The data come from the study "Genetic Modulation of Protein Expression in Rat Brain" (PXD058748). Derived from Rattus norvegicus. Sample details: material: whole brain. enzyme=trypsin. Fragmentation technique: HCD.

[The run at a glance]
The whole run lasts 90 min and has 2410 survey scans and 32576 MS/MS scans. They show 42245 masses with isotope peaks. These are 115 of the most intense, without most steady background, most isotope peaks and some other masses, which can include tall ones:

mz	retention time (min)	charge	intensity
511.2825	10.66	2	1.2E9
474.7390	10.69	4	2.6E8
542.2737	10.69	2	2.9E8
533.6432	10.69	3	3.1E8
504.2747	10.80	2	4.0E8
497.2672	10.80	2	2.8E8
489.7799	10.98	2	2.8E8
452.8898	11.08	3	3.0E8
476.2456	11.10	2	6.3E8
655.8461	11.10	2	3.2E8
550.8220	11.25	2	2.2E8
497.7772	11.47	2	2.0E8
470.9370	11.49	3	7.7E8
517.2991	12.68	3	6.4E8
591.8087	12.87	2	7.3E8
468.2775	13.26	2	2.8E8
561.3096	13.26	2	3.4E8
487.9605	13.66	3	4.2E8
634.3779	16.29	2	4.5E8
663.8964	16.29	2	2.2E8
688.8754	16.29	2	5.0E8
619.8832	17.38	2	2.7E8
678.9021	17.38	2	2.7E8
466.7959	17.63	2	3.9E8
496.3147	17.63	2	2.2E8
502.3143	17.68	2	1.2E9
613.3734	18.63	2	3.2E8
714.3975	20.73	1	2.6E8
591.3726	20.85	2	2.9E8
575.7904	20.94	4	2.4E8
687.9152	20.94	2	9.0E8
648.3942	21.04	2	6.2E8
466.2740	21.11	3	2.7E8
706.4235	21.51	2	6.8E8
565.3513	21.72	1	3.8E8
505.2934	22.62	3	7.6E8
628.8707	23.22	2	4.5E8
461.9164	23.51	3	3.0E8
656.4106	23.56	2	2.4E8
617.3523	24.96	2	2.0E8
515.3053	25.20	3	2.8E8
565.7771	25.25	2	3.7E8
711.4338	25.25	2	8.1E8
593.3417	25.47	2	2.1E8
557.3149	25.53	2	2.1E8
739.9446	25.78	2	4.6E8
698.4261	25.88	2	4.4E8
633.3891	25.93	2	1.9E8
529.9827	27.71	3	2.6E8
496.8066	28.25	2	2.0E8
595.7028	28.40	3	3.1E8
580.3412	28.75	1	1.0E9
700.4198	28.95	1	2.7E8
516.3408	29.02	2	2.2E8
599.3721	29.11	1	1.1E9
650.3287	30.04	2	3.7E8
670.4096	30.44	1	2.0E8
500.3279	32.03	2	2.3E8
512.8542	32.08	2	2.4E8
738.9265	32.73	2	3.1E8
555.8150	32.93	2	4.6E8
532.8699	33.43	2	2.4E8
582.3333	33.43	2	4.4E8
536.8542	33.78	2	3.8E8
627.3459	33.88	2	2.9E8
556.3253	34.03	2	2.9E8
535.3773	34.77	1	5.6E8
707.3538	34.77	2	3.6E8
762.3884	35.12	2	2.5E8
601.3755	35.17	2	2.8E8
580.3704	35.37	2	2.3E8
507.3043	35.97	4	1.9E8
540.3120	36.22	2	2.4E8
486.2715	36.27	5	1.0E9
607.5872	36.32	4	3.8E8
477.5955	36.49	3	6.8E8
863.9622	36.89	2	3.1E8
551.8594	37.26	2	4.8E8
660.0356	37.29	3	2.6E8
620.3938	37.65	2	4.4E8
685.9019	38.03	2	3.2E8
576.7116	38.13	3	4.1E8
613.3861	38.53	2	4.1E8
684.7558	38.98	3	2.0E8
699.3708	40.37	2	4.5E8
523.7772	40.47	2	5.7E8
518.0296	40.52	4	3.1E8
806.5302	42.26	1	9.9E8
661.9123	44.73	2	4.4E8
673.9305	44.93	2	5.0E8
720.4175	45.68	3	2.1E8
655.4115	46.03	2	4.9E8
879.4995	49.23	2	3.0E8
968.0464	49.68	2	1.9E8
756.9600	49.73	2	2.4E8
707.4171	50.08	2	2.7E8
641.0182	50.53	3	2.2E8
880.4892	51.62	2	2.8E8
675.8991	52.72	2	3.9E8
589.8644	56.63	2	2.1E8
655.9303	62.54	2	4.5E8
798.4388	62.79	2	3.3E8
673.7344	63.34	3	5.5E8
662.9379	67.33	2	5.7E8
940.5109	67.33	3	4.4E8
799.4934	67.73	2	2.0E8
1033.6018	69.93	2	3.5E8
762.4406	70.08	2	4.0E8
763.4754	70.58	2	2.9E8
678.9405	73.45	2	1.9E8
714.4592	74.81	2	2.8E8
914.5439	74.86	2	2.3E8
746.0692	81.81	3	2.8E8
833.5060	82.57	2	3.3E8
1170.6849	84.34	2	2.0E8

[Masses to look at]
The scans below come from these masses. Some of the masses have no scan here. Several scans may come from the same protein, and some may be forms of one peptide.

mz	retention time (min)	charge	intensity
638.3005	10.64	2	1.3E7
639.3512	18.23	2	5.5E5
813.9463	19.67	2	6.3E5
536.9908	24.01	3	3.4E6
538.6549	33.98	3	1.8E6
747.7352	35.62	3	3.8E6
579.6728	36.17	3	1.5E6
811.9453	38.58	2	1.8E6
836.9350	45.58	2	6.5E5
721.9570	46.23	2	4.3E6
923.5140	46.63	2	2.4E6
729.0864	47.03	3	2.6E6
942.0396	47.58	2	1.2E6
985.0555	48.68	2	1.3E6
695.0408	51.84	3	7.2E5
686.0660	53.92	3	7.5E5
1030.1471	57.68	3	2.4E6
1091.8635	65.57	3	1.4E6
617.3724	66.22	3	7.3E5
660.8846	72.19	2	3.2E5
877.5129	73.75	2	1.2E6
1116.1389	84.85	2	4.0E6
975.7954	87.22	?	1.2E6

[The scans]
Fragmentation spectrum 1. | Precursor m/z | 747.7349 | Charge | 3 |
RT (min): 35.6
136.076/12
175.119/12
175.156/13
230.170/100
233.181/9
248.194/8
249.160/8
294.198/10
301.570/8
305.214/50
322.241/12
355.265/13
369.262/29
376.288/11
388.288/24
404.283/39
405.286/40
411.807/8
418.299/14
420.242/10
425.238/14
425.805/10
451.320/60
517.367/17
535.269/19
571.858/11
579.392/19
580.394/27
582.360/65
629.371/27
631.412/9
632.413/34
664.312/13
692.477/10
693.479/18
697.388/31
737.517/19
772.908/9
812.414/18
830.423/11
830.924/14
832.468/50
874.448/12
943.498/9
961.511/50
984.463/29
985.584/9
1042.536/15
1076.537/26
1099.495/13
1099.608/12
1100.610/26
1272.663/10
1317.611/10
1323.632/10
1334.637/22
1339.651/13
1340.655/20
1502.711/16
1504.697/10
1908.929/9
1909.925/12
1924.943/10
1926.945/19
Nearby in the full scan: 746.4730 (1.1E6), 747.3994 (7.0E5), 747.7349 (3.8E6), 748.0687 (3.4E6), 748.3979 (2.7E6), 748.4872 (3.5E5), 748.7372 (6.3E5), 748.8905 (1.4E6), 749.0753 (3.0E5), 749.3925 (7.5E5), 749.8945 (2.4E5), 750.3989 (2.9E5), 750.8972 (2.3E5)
Peptide: [TMTpro]-K[TMTpro]IYEDGDDDMK[TMTpro]
Confidence: almost certain, 99%
Not ruled out: nothing close
Labelled peaks: 451.32 (y1+) | 582.36 (y2+) | 697.39 (y3+) | 812.41 (y4+) | 984.46 (y6+) | 1099.50 (y7+) | 737.52 (b1+) | 369.26 (b1++) | 425.81 (b2++) | 571.86 (b4++) | 629.37 (b5++) | 772.91 (b8++) | 830.42 (b9++) | 136.08 (imm Y) | 305.21 (tag ion) | 830.92 (b9++ isotope)
Likely also present: [TMTpro]-DDEPLYIGNR, 2+, precursor 748.39. Ions: 175.12 (y1+) | 535.27 (b2+) | 664.31 (b3+) | 832.47 (y7+) | 874.45 (b5+) | 961.51 (y8+) | 1076.54 (y9+)

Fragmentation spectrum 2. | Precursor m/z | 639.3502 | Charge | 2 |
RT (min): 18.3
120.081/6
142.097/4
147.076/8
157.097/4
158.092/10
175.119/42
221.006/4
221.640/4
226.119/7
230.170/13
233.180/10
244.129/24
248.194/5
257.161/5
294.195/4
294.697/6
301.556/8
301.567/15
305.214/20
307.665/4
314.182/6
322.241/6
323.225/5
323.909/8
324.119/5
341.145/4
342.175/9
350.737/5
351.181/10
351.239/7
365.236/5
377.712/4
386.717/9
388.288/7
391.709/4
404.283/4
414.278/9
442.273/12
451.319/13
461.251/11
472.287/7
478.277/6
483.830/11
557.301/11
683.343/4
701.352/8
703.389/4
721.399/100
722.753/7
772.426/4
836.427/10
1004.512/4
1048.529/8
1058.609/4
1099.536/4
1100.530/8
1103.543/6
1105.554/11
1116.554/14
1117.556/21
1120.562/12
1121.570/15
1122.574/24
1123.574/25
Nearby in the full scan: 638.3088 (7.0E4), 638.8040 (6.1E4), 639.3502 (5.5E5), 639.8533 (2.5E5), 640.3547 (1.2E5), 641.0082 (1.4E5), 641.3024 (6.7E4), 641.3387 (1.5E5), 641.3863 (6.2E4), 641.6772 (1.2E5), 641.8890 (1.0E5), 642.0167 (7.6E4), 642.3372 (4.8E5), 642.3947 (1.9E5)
Peptide: [TMTpro]-HDGSVFGVR
Confidence: almost certain, 99%
Not ruled out: nothing close
Labelled peaks: 175.12 (y1+) | 478.28 (y4+) | 721.40 (y7+) | 836.43 (y8+) | 442.27 (b1+) | 557.30 (b2+) | 701.35 (b4+) | 351.18 (b4++) | 1004.51 (b7+) | 158.09 (y1-NH3+) | 257.16 (y2-NH3+) | 314.18 (y3-NH3+) | 461.25 (y4-NH3+) | 703.39 (y7-H2O+) | 683.34 (b4-H2O+) | 342.18 (b4-H2O++) | 391.71 (b5-H2O++) | 414.28 (a1+) | 157.10 (internal GV) | 226.12 (internal GSV-H2O) | 244.13 (internal GSV) | 120.08 (imm F) | 305.21 (tag ion)

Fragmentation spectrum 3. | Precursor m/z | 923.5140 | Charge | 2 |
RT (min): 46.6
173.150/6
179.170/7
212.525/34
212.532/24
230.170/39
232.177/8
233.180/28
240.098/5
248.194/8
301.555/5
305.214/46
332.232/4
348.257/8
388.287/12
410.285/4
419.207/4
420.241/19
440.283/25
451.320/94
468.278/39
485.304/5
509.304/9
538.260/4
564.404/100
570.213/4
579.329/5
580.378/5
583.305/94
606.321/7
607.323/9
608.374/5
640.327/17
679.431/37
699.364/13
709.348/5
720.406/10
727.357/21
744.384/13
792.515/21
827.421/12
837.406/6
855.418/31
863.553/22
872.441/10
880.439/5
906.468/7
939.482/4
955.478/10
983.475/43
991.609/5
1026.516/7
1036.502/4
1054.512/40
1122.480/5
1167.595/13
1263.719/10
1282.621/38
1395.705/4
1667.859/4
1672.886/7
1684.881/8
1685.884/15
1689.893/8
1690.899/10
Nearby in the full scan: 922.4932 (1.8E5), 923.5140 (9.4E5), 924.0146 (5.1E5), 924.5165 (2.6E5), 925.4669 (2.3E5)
Peptide: [TMTpro]-YDGSQQALDLK[TMTpro]
Confidence: almost certain, 99%
Not ruled out: nothing close
Labelled peaks: 451.32 (y1+) | 564.40 (y2+) | 679.43 (y3+) | 792.52 (y4+) | 863.55 (y5+) | 991.61 (y6+) | 1263.72 (y9+) | 468.28 (b1+) | 583.31 (b2+) | 640.33 (b3+) | 727.36 (b4+) | 855.42 (b5+) | 983.48 (b6+) | 1054.51 (b7+) | 1167.60 (b8+) | 1282.62 (b9+) | 1395.71 (b10+) | 709.35 (b4-H2O+) | 837.41 (b5-H2O+) | 1036.50 (b7-H2O+) | 440.28 (a1+) | 699.36 (a4+) | 827.42 (a5+) | 955.48 (a6+) | 1026.52 (a7+) | 305.21 (tag ion)

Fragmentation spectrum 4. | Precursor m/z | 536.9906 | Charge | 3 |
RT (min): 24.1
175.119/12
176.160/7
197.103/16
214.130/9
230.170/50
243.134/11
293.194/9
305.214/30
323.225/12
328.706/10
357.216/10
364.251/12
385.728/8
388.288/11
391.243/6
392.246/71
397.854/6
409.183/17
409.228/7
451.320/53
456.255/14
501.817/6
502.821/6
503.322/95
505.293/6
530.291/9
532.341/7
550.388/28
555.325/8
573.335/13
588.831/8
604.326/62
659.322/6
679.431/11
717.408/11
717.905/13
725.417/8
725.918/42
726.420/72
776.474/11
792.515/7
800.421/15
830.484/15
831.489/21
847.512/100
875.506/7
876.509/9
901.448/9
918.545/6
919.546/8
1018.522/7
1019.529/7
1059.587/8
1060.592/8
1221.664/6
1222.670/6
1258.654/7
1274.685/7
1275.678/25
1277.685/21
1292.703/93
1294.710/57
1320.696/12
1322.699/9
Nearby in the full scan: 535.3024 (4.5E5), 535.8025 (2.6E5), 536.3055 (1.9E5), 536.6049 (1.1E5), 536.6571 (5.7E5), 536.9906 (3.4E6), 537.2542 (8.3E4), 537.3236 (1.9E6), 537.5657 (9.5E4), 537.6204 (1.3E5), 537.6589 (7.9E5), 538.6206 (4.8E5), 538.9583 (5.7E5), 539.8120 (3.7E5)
Peptide: [TMTpro]-SPDGRIEVK[TMTpro]
Confidence: almost certain, 99%
Not ruled out: nothing close
Labelled peaks: 451.32 (y1+) | 550.39 (y2+) | 679.43 (y3+) | 792.52 (y4+) | 503.32 (y6++) | 392.25 (b1+) | 604.33 (b3+) | 409.23 (b5++) | 530.29 (b7++) | 800.42 (b5-NH3+) | 364.25 (a1+) | 456.26 (internal GRIE) | 305.21 (tag ion)

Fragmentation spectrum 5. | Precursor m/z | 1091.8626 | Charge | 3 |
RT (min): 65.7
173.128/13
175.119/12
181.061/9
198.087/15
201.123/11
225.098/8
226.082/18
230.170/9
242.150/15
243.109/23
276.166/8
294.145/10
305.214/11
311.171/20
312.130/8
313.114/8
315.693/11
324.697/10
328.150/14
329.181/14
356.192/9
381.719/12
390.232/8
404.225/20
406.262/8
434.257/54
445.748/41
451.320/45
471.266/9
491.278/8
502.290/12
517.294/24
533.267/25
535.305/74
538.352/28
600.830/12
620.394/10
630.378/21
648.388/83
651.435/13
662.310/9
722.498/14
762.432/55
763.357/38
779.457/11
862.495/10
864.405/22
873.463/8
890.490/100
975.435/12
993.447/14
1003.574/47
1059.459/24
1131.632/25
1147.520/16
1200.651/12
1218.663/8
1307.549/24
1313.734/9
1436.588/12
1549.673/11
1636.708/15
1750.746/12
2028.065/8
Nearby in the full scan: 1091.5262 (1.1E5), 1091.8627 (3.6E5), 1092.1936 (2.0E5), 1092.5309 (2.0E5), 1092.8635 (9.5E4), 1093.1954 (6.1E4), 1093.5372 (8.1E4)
Peptide: [TMTpro]-ETLNQLQSLQNSLEC[Carbamidomethyl]AM[Oxidation]ETTEEQTR
Confidence: highly likely, 90%
Not ruled out: nothing close
Labelled peaks: 175.12 (y1+) | 276.17 (y2+) | 404.23 (y3+) | 533.27 (y4+) | 662.31 (y5+) | 763.36 (y6+) | 864.41 (y7+) | 993.45 (y8+) | 434.26 (b1+) | 535.31 (b2+) | 648.39 (b3+) | 762.43 (b4+) | 890.49 (b5+) | 1003.57 (b6+) | 1131.63 (b7+) | 1218.66 (b8+) | 975.44 (y8-H2O+) | 1147.52 (y10-CH4SO+) | 1307.55 (y11-CH4SO+) | 1436.59 (y12-CH4SO+) | 1549.67 (y13-CH4SO+) | 1636.71 (y14-CH4SO+) | 1750.75 (y15-CH4SO+) | 517.29 (b2-H2O+) | 630.38 (b3-H2O+) | 873.46 (b5-NH3+) | 1200.65 (b8-H2O+) | 1313.73 (b9-H2O+) | 406.26 (a1+) | 620.39 (a3+) | 862.50 (a5+) | 173.13 (internal SL-CO) | 201.12 (internal SL) | 242.15 (internal QL) | 243.11 (internal NQ) | 311.17 (internal TLN-H2O) | 329.18 (internal TLN) | 356.19 (internal LNQ) | 305.21 (tag ion)

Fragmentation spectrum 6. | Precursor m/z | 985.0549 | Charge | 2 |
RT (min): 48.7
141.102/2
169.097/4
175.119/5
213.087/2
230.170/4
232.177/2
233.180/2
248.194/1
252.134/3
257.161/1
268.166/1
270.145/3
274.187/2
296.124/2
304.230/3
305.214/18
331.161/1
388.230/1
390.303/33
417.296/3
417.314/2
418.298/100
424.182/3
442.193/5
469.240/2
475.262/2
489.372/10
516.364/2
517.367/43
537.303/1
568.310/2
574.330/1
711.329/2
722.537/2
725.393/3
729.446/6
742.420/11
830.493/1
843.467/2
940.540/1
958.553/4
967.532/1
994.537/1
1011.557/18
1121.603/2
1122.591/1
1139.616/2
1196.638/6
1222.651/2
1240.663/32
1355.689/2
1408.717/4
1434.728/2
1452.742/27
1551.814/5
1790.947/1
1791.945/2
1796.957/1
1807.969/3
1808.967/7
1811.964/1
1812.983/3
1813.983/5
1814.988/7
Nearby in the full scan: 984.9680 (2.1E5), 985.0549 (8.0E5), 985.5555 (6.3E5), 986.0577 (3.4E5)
Peptide: [TMTpro]-LVPDTQPATPAVSNVR
Confidence: almost certain, 99%
Not ruled out: nothing close
Labelled peaks: 175.12 (y1+) | 274.19 (y2+) | 388.23 (y3+) | 475.26 (y4+) | 574.33 (y5+) | 742.42 (y7+) | 843.47 (y8+) | 1011.56 (y10+) | 1139.62 (y11+) | 1240.66 (y12+) | 1355.69 (y13+) | 1452.74 (y14+) | 1551.81 (y15+) | 418.30 (b1+) | 517.37 (b2+) | 729.45 (b4+) | 830.49 (b5+) | 958.55 (b6+) | 257.16 (y2-NH3+) | 725.39 (y7-NH3+) | 994.54 (y10-NH3+) | 1121.60 (y11-H2O+) | 1122.59 (y11-NH3+) | 1222.65 (y12-H2O+) | 1434.73 (y14-H2O+) | 940.54 (b6-H2O+) | 390.30 (a1+) | 489.37 (a2+) | 141.10 (internal PA-CO) | 169.10 (internal PA) | 213.09 (internal PD) | 252.13 (internal PAT-H2O) | 268.17 (internal PAV) | 270.15 (internal PAT) | 442.19 (internal PDTQ) | 469.24 (internal PAVSN) | 537.30 (internal PATPAV) | 568.31 (internal PAVSNV) | 305.21 (tag ion)

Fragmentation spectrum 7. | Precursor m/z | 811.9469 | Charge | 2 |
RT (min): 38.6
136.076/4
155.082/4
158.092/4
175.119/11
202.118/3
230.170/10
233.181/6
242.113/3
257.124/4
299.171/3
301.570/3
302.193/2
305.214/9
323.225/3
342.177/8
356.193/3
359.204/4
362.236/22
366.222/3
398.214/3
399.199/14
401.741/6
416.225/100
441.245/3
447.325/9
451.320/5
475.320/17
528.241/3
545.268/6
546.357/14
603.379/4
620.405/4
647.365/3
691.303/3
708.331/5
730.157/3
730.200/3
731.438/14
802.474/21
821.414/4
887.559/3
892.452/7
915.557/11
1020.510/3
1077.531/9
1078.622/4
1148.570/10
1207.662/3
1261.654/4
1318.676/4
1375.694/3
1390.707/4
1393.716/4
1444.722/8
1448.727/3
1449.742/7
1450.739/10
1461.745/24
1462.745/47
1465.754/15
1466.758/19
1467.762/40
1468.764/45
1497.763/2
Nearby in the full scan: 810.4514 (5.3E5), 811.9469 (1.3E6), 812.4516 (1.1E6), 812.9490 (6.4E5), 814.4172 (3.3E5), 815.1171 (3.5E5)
Peptide: [TMTpro]-GLAGQALYEGPSR
Confidence: almost certain, 99%
Not ruled out: nothing close
Labelled peaks: 175.12 (y1+) | 359.20 (y3+) | 416.23 (y4+) | 545.27 (y5+) | 708.33 (y6+) | 821.41 (y7+) | 892.45 (y8+) | 1020.51 (y9+) | 1077.53 (y10+) | 1148.57 (y11+) | 1261.65 (y12+) | 362.24 (b1+) | 475.32 (b2+) | 546.36 (b3+) | 603.38 (b4+) | 731.44 (b5+) | 802.47 (b6+) | 915.56 (b7+) | 1078.62 (b8+) | 1207.66 (b9+) | 158.09 (y1-NH3+) | 342.18 (y3-NH3+) | 398.21 (y4-H2O+) | 399.20 (y4-NH3+) | 528.24 (y5-NH3+) | 691.30 (y6-NH3+) | 447.33 (a2+) | 887.56 (a7+) | 155.08 (internal GP) | 242.11 (internal GPS) | 257.12 (internal AGQ) | 136.08 (imm Y) | 305.21 (tag ion)

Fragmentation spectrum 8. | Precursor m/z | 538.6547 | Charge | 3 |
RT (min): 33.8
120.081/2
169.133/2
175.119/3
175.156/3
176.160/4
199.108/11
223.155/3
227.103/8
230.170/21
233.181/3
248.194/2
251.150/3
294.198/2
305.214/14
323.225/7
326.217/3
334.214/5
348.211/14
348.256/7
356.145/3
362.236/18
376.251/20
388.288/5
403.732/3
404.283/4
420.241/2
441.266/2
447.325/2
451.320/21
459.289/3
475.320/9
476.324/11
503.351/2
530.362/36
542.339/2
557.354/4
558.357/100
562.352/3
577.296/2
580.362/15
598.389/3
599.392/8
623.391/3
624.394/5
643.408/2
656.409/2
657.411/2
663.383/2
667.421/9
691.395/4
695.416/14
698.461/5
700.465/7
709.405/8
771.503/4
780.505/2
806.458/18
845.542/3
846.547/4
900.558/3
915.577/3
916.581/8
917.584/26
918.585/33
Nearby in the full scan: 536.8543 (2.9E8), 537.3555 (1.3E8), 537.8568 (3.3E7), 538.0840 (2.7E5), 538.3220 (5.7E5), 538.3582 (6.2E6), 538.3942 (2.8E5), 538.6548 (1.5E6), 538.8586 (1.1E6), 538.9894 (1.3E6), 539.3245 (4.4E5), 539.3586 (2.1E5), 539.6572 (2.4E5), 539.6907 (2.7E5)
Peptide: [TMTpro]-GPVHLPEEK[TMTpro]
Confidence: almost certain, 99%
Not ruled out: nothing close
Labelled peaks: 451.32 (y1+) | 580.36 (y2+) | 709.41 (y3+) | 806.46 (y4+) | 403.73 (y4++) | 362.24 (b1+) | 459.29 (b2+) | 558.36 (b3+) | 695.42 (b4+) | 348.21 (b4++) | 562.35 (y2-H2O+) | 691.40 (y3-H2O+) | 530.36 (a3+) | 667.42 (a4+) | 199.11 (internal PE-CO) | 223.16 (internal HL-CO) | 227.10 (internal PE) | 251.15 (internal HL) | 356.15 (internal PEE) | 305.21 (tag ion)

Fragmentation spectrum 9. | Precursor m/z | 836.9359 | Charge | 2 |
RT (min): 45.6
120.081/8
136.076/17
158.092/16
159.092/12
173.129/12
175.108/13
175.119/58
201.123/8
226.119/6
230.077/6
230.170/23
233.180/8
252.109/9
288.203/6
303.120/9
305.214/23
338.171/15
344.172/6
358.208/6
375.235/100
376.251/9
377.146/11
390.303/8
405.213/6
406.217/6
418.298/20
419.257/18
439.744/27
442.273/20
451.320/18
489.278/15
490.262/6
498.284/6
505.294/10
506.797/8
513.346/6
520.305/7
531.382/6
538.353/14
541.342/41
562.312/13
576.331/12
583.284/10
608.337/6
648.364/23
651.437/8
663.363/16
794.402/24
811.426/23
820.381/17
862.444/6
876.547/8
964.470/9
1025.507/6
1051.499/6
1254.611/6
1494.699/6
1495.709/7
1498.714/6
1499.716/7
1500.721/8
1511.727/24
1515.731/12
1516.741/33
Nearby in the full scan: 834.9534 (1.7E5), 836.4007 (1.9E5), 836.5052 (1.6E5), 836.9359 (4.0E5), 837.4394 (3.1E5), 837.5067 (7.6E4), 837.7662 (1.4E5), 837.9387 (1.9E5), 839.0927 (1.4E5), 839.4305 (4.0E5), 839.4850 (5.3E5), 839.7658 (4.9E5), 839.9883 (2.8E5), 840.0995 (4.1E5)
Peptide: [TMTpro]-NTQYLQMDSLR
Confidence: almost certain, 99%
Not ruled out: nothing close
Labelled peaks: 175.12 (y1+) | 288.20 (y2+) | 375.24 (y3+) | 490.26 (y4+) | 862.44 (y7+) | 1025.51 (y8+) | 1254.61 (y10+) | 419.26 (b1+) | 520.31 (b2+) | 648.36 (b3+) | 811.43 (b4+) | 158.09 (y1-NH3+) | 358.21 (y3-NH3+) | 794.40 (b4-NH3+) | 405.21 (internal QYL) | 136.08 (imm Y) | 305.21 (tag ion)

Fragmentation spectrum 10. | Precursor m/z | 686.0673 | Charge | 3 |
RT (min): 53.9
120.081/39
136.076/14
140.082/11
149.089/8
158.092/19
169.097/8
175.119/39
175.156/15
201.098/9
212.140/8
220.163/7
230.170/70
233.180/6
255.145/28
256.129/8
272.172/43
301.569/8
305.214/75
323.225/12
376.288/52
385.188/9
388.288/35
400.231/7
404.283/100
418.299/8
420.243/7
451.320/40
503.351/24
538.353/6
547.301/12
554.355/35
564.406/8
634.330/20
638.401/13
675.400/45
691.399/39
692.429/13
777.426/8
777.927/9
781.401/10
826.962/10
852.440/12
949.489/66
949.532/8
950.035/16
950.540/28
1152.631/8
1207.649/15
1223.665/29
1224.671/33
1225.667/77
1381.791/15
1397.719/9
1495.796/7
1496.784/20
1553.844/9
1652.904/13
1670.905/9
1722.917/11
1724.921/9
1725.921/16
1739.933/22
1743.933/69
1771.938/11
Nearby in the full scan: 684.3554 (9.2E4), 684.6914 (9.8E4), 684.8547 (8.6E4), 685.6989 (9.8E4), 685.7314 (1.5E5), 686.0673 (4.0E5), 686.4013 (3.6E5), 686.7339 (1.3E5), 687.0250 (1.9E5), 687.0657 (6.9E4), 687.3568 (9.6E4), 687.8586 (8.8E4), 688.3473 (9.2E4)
Peptide: [TMTpro]-VVGDK[TMTpro]PAFSFQPR
Confidence: almost certain, 99%
Not ruled out: nothing close
Labelled peaks: 175.12 (y1+) | 272.17 (y2+) | 400.23 (y3+) | 547.30 (y4+) | 634.33 (y5+) | 781.40 (y6+) | 852.44 (y7+) | 949.49 (y8+) | 1381.79 (y9+) | 691.40 (y9++) | 1553.84 (y11+) | 777.43 (y11++) | 1652.90 (y12+) | 826.96 (y12++) | 404.28 (b1+) | 503.35 (b2+) | 675.40 (b4+) | 554.36 (b5++) | 638.40 (b7++) | 158.09 (y1-NH3+) | 255.15 (y2-NH3+) | 376.29 (a1+) | 169.10 (internal PA) | 120.08 (imm F) | 305.21 (tag ion) | 777.93 (y11++ isotope)

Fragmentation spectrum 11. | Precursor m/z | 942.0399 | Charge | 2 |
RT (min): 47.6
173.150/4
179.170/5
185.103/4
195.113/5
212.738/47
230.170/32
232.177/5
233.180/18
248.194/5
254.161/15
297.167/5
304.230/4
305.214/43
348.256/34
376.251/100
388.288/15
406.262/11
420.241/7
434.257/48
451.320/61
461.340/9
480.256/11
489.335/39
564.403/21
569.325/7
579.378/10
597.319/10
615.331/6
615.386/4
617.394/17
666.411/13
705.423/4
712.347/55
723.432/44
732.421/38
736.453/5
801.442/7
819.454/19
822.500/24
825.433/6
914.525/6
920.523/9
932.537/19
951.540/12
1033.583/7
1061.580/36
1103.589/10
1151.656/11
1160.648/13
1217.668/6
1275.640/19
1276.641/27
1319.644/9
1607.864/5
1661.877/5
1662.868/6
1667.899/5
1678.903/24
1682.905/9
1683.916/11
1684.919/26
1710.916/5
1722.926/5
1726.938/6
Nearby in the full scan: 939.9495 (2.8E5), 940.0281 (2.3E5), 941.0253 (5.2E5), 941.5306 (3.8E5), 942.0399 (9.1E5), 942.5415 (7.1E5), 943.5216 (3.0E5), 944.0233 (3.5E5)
Peptide: [TMTpro]-AIQDSLEVGSQK[TMTpro]
Confidence: almost certain, 99%
Not ruled out: nothing close
Labelled peaks: 451.32 (y1+) | 579.38 (y2+) | 666.41 (y3+) | 723.43 (y4+) | 822.50 (y5+) | 951.54 (y6+) | 1151.66 (y8+) | 376.25 (b1+) | 489.34 (b2+) | 617.39 (b3+) | 732.42 (b4+) | 819.45 (b5+) | 932.54 (b6+) | 1061.58 (b7+) | 1160.65 (b8+) | 1217.67 (b9+) | 705.42 (y4-H2O+) | 801.44 (b5-H2O+) | 914.53 (b6-H2O+) | 348.26 (a1+) | 461.34 (a2+) | 1033.58 (a7+) | 305.21 (tag ion)

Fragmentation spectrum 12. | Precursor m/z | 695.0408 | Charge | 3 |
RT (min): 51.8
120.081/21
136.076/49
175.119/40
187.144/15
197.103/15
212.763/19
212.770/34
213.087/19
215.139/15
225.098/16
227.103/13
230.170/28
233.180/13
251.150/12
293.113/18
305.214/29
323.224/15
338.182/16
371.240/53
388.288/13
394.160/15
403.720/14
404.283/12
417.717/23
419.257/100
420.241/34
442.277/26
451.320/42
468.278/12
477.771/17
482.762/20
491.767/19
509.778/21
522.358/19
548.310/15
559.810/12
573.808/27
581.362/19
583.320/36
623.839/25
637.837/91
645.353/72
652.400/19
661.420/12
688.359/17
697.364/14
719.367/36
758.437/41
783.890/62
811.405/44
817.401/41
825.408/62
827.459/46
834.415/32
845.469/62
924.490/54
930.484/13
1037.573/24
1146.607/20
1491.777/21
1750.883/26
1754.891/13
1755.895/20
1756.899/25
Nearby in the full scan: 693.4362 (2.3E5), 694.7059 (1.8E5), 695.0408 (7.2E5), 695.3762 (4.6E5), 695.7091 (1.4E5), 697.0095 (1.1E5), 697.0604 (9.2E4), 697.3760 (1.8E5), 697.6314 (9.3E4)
Peptide: [TMTpro]-NPEISHLLNNPDIM[Oxidation]R
Confidence: highly likely, 90%
Not ruled out: nothing close
Labelled peaks: 175.12 (y1+) | 419.26 (b1+) | 645.35 (b3+) | 758.44 (b4+) | 845.47 (b5+) | 491.77 (b6++) | 548.31 (b7++) | 371.24 (y3-CH4SO+) | 583.32 (y5-CH4SO+) | 697.36 (y6-CH4SO+) | 811.41 (y7-CH4SO+) | 924.49 (y8-CH4SO+) | 1037.57 (y9-CH4SO+) | 827.46 (b5-H2O+) | 482.76 (b6-H2O++) | 338.18 (internal ISH) | 305.21 (tag ion)

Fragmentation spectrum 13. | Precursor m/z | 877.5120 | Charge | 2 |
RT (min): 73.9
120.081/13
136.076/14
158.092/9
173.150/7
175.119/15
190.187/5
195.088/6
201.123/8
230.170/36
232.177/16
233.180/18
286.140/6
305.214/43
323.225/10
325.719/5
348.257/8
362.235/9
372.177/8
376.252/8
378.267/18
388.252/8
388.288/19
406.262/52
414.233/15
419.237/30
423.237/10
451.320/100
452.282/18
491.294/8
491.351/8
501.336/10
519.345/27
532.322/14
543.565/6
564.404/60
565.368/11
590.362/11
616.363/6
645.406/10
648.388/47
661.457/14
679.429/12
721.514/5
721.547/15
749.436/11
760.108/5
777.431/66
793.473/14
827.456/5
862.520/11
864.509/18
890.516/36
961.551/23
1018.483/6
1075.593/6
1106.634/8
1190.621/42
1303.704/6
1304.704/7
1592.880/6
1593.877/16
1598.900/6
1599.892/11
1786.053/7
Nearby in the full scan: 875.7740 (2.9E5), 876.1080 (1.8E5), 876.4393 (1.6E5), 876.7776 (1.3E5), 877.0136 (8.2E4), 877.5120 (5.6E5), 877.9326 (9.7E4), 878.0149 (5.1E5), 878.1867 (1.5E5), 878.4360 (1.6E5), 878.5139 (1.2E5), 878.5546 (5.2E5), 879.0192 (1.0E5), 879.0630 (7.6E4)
Peptide: [TMTpro]-TLEELANDIK[TMTpro]
Confidence: almost certain, 99%
Not ruled out: nothing close
Labelled peaks: 451.32 (y1+) | 564.40 (y2+) | 679.43 (y3+) | 793.47 (y4+) | 864.51 (y5+) | 1106.63 (y7+) | 406.26 (b1+) | 519.35 (b2+) | 648.39 (b3+) | 777.43 (b4+) | 890.52 (b5+) | 961.55 (b6+) | 1075.59 (b7+) | 1190.62 (b8+) | 1303.70 (b9+) | 501.34 (b2-H2O+) | 378.27 (a1+) | 491.35 (a2+) | 749.44 (a4+) | 862.52 (a5+) | 372.18 (internal LEE) | 305.21 (tag ion) | 1304.70 (b9+ isotope)

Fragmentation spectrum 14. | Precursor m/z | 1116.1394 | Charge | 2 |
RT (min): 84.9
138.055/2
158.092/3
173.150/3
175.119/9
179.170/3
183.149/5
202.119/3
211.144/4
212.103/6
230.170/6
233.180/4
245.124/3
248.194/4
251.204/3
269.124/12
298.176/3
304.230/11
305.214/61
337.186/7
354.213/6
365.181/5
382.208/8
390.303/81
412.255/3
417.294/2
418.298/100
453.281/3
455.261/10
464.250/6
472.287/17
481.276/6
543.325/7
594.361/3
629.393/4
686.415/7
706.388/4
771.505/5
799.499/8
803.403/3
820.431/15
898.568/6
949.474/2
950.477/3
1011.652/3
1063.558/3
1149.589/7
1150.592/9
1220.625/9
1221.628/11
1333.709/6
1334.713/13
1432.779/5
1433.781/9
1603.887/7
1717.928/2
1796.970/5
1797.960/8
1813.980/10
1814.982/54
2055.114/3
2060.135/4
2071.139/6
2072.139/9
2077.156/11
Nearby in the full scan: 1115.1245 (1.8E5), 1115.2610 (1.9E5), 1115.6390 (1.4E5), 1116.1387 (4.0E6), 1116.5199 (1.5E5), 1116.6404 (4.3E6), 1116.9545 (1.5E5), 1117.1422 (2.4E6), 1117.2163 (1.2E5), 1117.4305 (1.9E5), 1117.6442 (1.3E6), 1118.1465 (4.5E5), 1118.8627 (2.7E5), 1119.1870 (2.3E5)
Peptide: [TMTpro]-LPNGLVIASLENYAPLSR
Confidence: almost certain, 99%
Not ruled out: nothing close
Labelled peaks: 175.12 (y1+) | 472.29 (y4+) | 543.33 (y5+) | 706.39 (y6+) | 820.43 (y7+) | 949.47 (y8+) | 1149.59 (y10+) | 1220.63 (y11+) | 1333.71 (y12+) | 1432.78 (y13+) | 1813.98 (y17+) | 418.30 (b1+) | 629.39 (b3+) | 686.42 (b4+) | 799.50 (b5+) | 898.57 (b6+) | 1011.65 (b7+) | 158.09 (y1-NH3+) | 245.12 (y2-NH3+) | 455.26 (y4-NH3+) | 803.40 (y7-NH3+) | 390.30 (a1+) | 771.51 (a5+) | 183.15 (internal PL-CO) | 211.14 (internal PL) | 212.10 (internal PN) | 269.12 (internal PNG) | 298.18 (internal PLS) | 382.21 (internal PNGL) | 481.28 (internal PNGLV) | 594.36 (internal PNGLVI) | 305.21 (tag ion) | 950.48 (y8+ isotope) | 1150.59 (y10+ isotope) | 1221.63 (y11+ isotope)

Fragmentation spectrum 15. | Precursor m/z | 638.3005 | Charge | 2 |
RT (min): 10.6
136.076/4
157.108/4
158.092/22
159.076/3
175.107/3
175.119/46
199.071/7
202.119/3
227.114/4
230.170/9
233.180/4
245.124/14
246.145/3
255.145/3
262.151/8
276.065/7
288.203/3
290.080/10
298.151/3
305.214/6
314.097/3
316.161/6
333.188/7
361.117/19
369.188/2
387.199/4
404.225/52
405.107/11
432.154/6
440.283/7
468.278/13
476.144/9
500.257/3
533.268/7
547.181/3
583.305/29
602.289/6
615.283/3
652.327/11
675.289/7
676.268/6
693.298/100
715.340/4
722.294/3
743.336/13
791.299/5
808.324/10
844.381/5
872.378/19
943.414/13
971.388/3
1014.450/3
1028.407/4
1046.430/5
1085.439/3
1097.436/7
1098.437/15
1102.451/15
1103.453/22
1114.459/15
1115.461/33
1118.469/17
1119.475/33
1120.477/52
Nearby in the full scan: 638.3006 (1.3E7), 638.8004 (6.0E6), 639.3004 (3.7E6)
Peptide: [TMTpro]-YDC[Carbamidomethyl]EAASR
Confidence: almost certain, 99%
Not ruled out: nothing close
Labelled peaks: 175.12 (y1+) | 262.15 (y2+) | 333.19 (y3+) | 404.23 (y4+) | 533.27 (y5+) | 693.30 (y6+) | 808.32 (y7+) | 468.28 (b1+) | 583.31 (b2+) | 743.34 (b3+) | 872.38 (b4+) | 943.41 (b5+) | 1014.45 (b6+) | 157.11 (y1-H2O+) | 158.09 (y1-NH3+) | 245.12 (y2-NH3+) | 316.16 (y3-NH3+) | 387.20 (y4-NH3+) | 675.29 (y6-H2O+) | 676.27 (y6-NH3+) | 791.30 (y7-NH3+) | 440.28 (a1+) | 715.34 (a3+) | 844.38 (a4+) | 159.08 (internal AS) | 276.07 (internal DC[Carbamidomethyl]) | 290.08 (internal C[Carbamidomethyl]E) | 361.12 (internal C[Carbamidomethyl]EA) | 405.11 (internal DC[Carbamidomethyl]E) | 432.15 (internal C[Carbamidomethyl]EAA) | 476.14 (internal DC[Carbamidomethyl]EA) | 136.08 (imm Y) | 305.21 (tag ion)

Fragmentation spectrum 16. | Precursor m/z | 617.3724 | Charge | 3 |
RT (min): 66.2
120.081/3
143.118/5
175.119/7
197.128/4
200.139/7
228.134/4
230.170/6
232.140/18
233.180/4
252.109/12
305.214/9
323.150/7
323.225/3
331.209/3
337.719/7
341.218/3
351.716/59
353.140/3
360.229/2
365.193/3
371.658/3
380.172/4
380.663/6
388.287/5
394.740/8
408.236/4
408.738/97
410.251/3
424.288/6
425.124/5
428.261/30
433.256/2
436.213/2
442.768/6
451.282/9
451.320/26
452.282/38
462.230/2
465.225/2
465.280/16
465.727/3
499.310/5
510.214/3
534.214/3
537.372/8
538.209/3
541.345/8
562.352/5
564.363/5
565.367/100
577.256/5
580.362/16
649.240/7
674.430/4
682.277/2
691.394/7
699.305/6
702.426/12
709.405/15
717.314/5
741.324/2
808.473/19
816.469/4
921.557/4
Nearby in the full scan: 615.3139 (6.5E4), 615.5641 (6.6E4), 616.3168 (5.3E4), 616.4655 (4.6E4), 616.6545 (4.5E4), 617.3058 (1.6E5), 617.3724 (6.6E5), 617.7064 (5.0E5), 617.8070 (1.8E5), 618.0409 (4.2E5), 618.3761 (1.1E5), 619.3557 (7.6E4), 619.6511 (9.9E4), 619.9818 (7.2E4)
Peptide: [TMTpro]-FLHNLIVEEK[TMTpro]
Confidence: almost certain, 99%
Not ruled out: nothing close
Labelled peaks: 451.32 (y1+) | 580.36 (y2+) | 709.41 (y3+) | 808.47 (y4+) | 921.56 (y5+) | 452.28 (b1+) | 565.37 (b2+) | 702.43 (b3+) | 351.72 (b3++) | 816.47 (b4+) | 408.74 (b4++) | 465.28 (b5++) | 562.35 (y2-H2O+) | 691.39 (y3-H2O+) | 424.29 (a1+) | 537.37 (a2+) | 674.43 (a3+) | 200.14 (internal NL-CO) | 228.13 (internal NL) | 252.11 (internal HN) | 341.22 (internal NLI) | 365.19 (internal LHN) | 120.08 (imm F) | 305.21 (tag ion)

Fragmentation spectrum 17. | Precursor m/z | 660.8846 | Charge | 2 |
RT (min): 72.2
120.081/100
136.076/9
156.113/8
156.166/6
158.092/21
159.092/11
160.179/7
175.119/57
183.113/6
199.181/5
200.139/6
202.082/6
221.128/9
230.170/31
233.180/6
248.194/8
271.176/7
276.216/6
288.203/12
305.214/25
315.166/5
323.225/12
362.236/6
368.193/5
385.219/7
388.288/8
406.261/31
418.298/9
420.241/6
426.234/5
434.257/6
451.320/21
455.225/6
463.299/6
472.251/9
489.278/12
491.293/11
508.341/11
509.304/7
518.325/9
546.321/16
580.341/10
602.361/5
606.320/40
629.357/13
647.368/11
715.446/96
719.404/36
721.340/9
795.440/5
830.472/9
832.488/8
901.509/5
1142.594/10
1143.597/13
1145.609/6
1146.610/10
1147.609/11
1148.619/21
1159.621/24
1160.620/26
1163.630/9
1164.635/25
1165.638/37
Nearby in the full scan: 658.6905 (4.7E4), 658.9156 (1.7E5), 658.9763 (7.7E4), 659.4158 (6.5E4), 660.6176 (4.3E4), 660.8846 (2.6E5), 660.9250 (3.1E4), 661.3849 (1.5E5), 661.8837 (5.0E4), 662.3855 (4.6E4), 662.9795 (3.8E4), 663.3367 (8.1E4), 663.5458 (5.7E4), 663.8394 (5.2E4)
Peptide: [TMTpro]-WDLISNLR
Confidence: almost certain, 99%
Not ruled out: nothing close
Labelled peaks: 175.12 (y1+) | 288.20 (y2+) | 489.28 (y4+) | 602.36 (y5+) | 715.45 (y6+) | 830.47 (y7+) | 491.29 (b1+) | 606.32 (b2+) | 719.40 (b3+) | 832.49 (b4+) | 158.09 (y1-NH3+) | 271.18 (y2-NH3+) | 385.22 (y3-NH3+) | 472.25 (y4-NH3+) | 901.51 (b5-H2O+) | 463.30 (a1+) | 315.17 (internal ISN) | 159.09 (imm W) | 305.21 (tag ion)

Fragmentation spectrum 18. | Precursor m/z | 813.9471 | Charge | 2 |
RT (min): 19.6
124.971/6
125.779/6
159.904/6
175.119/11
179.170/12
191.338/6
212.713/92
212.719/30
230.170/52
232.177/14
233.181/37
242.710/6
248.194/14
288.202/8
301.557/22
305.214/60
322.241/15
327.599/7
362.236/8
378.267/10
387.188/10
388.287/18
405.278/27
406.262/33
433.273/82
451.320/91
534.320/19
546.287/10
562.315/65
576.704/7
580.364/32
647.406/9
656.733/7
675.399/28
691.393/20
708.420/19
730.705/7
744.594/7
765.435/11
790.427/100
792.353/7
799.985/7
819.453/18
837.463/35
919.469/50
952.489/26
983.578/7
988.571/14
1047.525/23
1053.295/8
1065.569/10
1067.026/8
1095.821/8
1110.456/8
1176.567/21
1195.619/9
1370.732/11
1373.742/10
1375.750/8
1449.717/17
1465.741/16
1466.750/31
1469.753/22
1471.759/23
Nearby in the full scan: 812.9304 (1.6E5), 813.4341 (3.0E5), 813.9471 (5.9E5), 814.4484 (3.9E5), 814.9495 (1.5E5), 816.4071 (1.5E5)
Peptide: [TMTpro]-QELDEQEK[TMTpro]
Confidence: almost certain, 99%
Not ruled out: nothing close
Labelled peaks: 451.32 (y1+) | 580.36 (y2+) | 708.42 (y3+) | 837.46 (y4+) | 952.49 (y5+) | 1065.57 (y6+) | 433.27 (b1+) | 562.32 (b2+) | 675.40 (b3+) | 790.43 (b4+) | 919.47 (b5+) | 1047.53 (b6+) | 1176.57 (b7+) | 691.39 (y3-NH3+) | 819.45 (y4-H2O+) | 405.28 (a1+) | 534.32 (a2+) | 647.41 (a3+) | 305.21 (tag ion)

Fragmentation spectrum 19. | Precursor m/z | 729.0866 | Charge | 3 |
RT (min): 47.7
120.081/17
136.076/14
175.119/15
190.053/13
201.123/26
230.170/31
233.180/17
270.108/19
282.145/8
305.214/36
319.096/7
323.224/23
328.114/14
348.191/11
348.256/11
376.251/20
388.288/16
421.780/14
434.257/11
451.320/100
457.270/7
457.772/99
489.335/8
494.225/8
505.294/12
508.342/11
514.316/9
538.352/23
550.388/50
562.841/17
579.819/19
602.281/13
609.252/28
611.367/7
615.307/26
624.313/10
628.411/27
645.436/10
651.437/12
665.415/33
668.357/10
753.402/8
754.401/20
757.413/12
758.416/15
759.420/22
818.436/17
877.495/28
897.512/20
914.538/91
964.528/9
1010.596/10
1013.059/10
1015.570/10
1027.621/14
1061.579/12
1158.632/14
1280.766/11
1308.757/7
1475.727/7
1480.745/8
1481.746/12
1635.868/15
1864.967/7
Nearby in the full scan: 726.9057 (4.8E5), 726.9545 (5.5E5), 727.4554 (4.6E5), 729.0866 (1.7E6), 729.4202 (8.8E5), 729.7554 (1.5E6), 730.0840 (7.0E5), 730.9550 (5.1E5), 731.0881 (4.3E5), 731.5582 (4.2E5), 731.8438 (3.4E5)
Peptide: [TMTpro]-ALRPGDLPPSPDDVK[TMTpro]
Confidence: almost certain, 99%
Not ruled out: nothing close
Labelled peaks: 451.32 (y1+) | 550.39 (y2+) | 665.42 (y3+) | 877.50 (y5+) | 964.53 (y6+) | 1061.58 (y7+) | 1158.63 (y8+) | 579.82 (y8++) | 376.25 (b1+) | 489.34 (b2+) | 645.44 (b3+) | 323.22 (b3++) | 914.54 (b6+) | 457.77 (b6++) | 1027.62 (b7+) | 514.32 (b7++) | 562.84 (b8++) | 611.37 (b9++) | 1308.76 (b10+) | 1635.87 (b13+) | 818.44 (b13++) | 628.41 (b3-NH3+) | 897.51 (b6-NH3+) | 1010.60 (b7-NH3+) | 348.26 (a1+) | 1280.77 (a10+) | 270.11 (internal PGD) | 282.15 (internal PPS) | 328.11 (internal PDD) | 494.23 (internal PPSPD) | 609.25 (internal PPSPDD) | 305.21 (tag ion)

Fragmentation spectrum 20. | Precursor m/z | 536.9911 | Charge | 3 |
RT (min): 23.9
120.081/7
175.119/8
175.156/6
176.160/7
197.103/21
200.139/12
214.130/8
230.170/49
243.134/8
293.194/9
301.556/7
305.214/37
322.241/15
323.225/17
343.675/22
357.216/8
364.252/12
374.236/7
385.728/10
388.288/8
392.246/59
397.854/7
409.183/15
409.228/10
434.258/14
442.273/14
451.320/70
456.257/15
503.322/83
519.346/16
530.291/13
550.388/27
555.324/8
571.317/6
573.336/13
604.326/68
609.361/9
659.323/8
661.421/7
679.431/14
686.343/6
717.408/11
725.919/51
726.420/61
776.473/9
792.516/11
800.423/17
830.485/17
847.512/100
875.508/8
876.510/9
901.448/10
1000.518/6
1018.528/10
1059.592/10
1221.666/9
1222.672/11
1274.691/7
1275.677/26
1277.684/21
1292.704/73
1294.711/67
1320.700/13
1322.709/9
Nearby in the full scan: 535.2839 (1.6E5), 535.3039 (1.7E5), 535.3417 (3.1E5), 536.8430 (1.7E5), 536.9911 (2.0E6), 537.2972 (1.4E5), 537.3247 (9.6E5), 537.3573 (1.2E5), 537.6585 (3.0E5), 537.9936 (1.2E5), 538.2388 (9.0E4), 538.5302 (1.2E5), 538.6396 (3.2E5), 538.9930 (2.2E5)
Same precursor as scan 4 and at about the same time. The peaks in common include that scan's b3+, b5++, b7++, y1+, y2+, y3+, y4+ and y6++.
Peptide: [TMTpro]-SPDGRIEVK[TMTpro]
Confidence: almost certain, 99%
Not ruled out: nothing close
Labelled peaks: 451.32 (y1+) | 550.39 (y2+) | 679.43 (y3+) | 792.52 (y4+) | 503.32 (y6++) | 609.36 (y8++) | 392.25 (b1+) | 604.33 (b3+) | 409.23 (b5++) | 530.29 (b7++) | 661.42 (y3-H2O+) | 800.42 (b5-NH3+) | 571.32 (b8-NH3++) | 364.25 (a1+) | 456.26 (internal GRIE) | 305.21 (tag ion)

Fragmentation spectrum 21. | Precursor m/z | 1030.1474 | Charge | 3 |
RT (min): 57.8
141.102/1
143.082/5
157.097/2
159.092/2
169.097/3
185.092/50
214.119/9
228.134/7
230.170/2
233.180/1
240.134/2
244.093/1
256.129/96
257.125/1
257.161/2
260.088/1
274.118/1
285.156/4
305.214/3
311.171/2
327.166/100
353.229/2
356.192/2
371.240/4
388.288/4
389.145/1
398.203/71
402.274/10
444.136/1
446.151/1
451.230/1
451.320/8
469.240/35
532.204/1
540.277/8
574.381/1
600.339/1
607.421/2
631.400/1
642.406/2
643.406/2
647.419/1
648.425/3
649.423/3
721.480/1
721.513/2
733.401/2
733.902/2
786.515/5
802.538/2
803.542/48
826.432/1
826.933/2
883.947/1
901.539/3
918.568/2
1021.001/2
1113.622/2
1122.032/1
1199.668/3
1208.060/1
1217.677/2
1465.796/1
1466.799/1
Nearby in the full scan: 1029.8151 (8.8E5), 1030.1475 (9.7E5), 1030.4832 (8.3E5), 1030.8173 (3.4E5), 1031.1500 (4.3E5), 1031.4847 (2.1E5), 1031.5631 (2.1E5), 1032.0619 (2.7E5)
Peptide: [Acetyl]-AAAAAAAAGDSDSWDADTFSM[Oxidation]EDPVRK[TMTpro]
Confidence: highly likely, 90%
Not ruled out: nothing close
Labelled peaks: 451.32 (y1+) | 607.42 (y2+) | 803.54 (y4+) | 402.27 (y4++) | 918.57 (y5+) | 185.09 (b2+) | 256.13 (b3+) | 327.17 (b4+) | 398.20 (b5+) | 469.24 (b6+) | 540.28 (b7+) | 786.52 (y4-NH3+) | 901.54 (y5-NH3+) | 1217.68 (y8-CH4SO+) | 1465.80 (y10-CH4SO+) | 451.23 (b6-H2O+) | 157.10 (a2+) | 228.13 (a3+) | 143.08 (internal AA) | 214.12 (internal AAA) | 244.09 (internal AGD) | 260.09 (internal GDS) | 274.12 (internal SW) | 285.16 (internal AAAA) | 353.23 (internal PVR) | 389.15 (internal DSW) | 159.09 (imm W) | 305.21 (tag ion) | 1466.80 (y10-CH4SO+ isotope)

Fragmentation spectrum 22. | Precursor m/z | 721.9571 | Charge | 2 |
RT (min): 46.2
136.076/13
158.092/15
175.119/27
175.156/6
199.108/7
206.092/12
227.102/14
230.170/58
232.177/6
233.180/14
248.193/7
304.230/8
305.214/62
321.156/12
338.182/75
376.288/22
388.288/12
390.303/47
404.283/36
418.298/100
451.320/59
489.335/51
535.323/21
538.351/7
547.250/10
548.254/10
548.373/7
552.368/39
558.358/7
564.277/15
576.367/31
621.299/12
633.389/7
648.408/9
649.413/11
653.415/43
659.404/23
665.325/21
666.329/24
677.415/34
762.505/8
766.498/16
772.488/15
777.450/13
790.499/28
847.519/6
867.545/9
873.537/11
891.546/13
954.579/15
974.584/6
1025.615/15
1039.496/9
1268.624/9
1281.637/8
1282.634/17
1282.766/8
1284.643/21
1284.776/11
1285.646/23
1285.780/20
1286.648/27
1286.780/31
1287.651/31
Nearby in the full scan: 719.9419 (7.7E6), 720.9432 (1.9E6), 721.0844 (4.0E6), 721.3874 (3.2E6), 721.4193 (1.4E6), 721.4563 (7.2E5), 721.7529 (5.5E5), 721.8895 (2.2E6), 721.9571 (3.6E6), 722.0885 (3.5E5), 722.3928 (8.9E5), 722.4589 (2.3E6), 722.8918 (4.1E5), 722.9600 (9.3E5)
Peptide: [TMTpro]-LASTLTTK[TMTpro]
Confidence: almost certain, 99%
Not ruled out: nothing close
Labelled peaks: 451.32 (y1+) | 552.37 (y2+) | 653.42 (y3+) | 766.50 (y4+) | 867.55 (y5+) | 954.58 (y6+) | 1025.62 (y7+) | 418.30 (b1+) | 489.34 (b2+) | 576.37 (b3+) | 677.42 (b4+) | 790.50 (b5+) | 891.55 (b6+) | 558.36 (b3-H2O+) | 659.40 (b4-H2O+) | 772.49 (b5-H2O+) | 873.54 (b6-H2O+) | 974.58 (b7-H2O+) | 390.30 (a1+) | 548.37 (a3+) | 762.51 (a5+) | 305.21 (tag ion)

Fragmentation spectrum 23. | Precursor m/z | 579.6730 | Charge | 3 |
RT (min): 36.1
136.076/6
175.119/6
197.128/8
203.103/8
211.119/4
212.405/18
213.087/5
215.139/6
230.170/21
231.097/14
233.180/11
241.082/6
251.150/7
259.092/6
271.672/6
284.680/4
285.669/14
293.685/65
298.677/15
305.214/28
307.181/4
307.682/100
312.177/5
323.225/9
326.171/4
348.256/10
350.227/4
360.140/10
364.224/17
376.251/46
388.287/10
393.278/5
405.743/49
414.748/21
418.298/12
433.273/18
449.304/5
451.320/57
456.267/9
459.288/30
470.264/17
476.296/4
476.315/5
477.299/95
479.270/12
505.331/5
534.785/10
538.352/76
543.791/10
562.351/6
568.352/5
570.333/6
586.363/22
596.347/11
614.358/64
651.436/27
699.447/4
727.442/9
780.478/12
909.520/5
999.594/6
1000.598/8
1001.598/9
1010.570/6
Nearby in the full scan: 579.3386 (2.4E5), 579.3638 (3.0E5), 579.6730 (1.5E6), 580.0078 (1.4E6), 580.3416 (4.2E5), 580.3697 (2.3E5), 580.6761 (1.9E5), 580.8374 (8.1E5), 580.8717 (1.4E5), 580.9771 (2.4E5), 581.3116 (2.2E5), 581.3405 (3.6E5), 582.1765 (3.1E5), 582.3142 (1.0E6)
Peptide: [TMTpro]-ATHLTEELSK[TMTpro]
Confidence: almost certain, 99%
Not ruled out: nothing close
Labelled peaks: 451.32 (y1+) | 538.35 (y2+) | 651.44 (y3+) | 780.48 (y4+) | 909.52 (y5+) | 1010.57 (y6+) | 376.25 (b1+) | 477.30 (b2+) | 614.36 (b3+) | 307.68 (b3++) | 727.44 (b4+) | 364.22 (b4++) | 414.75 (b5++) | 479.27 (b6++) | 543.79 (b7++) | 459.29 (b2-H2O+) | 596.35 (b3-H2O+) | 298.68 (b3-H2O++) | 405.74 (b5-H2O++) | 470.26 (b6-H2O++) | 534.79 (b7-H2O++) | 348.26 (a1+) | 449.30 (a2+) | 586.36 (a3+) | 699.45 (a4+) | 197.13 (internal LT-H2O) | 203.10 (internal TE-CO) | 213.09 (internal TE-H2O) | 215.14 (internal LT) | 231.10 (internal TE) | 241.08 (internal EE-H2O) | 251.15 (internal HL) | 259.09 (internal EE) | 360.14 (internal TEE) | 305.21 (tag ion)

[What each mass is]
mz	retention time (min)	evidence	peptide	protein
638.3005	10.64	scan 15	[TMTpro]-YDC[Carbamidomethyl]EAASR	Ncam2
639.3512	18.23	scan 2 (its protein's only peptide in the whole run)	[TMTpro]-HDGSVFGVR	Clip3 (rests on one peptide)
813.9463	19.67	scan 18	[TMTpro]-QELDEQEK[TMTpro]	Smchd1
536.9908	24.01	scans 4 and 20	[TMTpro]-SPDGRIEVK[TMTpro]	Ncam2
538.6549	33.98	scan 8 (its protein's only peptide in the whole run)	[TMTpro]-GPVHLPEEK[TMTpro]	Plekha5 (rests on one peptide)
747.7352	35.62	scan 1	[TMTpro]-K[TMTpro]IYEDGDDDMK[TMTpro]	Cacybp
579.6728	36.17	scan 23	[TMTpro]-ATHLTEELSK[TMTpro]	Eea1
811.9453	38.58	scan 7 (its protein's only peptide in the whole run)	[TMTpro]-GLAGQALYEGPSR	Kcnt1 (rests on one peptide)
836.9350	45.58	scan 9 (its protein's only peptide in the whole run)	[TMTpro]-NTQYLQMDSLR	RCG58847 (A6KUT5) (rests on one peptide)
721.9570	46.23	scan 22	[TMTpro]-LASTLTTK[TMTpro]	Uqcrc2
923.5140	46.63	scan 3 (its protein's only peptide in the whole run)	[TMTpro]-YDGSQQALDLK[TMTpro]	Nxf1 (rests on one peptide)
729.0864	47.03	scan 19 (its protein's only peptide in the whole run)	[TMTpro]-ALRPGDLPPSPDDVK[TMTpro]	Trim3 (rests on one peptide)
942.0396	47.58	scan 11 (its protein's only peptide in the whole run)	[TMTpro]-AIQDSLEVGSQK[TMTpro]	Ece2 (rests on one peptide)
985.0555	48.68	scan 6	[TMTpro]-LVPDTQPATPAVSNVR	Smchd1
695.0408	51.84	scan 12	[TMTpro]-NPEISHLLNNPDIM[Oxidation]R	Ubqln2
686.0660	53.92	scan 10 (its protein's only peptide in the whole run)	[TMTpro]-VVGDK[TMTpro]PAFSFQPR	Sars2 (rests on one peptide)
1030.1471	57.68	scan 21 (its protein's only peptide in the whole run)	[Acetyl]-AAAAAAAAGDSDSWDADTFSM[Oxidation]EDPVRK[TMTpro]	Eif3j (rests on one peptide)
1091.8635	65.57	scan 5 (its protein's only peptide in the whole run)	[TMTpro]-ETLNQLQSLQNSLEC[Carbamidomethyl]AM[Oxidation]ETTEEQTR	Necab1 (rests on one peptide)
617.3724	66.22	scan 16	[TMTpro]-FLHNLIVEEK[TMTpro]	Smchd1
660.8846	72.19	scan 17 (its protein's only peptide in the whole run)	[TMTpro]-WDLISNLR	Mboat2 (rests on one peptide)
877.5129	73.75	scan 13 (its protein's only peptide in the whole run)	[TMTpro]-TLEELANDIK[TMTpro]	Esam (rests on one peptide)
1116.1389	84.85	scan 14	[TMTpro]-LPNGLVIASLENYAPLSR	Uqcrc2
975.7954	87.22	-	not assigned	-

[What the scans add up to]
- Scans 4, 15 and 20: 2 peptides of Neural cell adhesion molecule 2 (Ncam2, Q6RKB3). These scans cover residues 349-357 and 378-385 of its 837 residues.
- Scans 6, 16 and 18: 3 peptides of Structural maintenance of chromosomes flexible hinge domain containing 1 (Smchd1, A0A8I6GAU4). These scans cover residues 391-400, 1577-1592 and 2029-2036 of its 2092 residues.
- Scans 14 and 22: 2 peptides of Cytochrome b-c1 complex subunit 2, mitochondrial (Uqcrc2, P32551). These scans cover residues 42-59 and 84-91 of its 452 residues.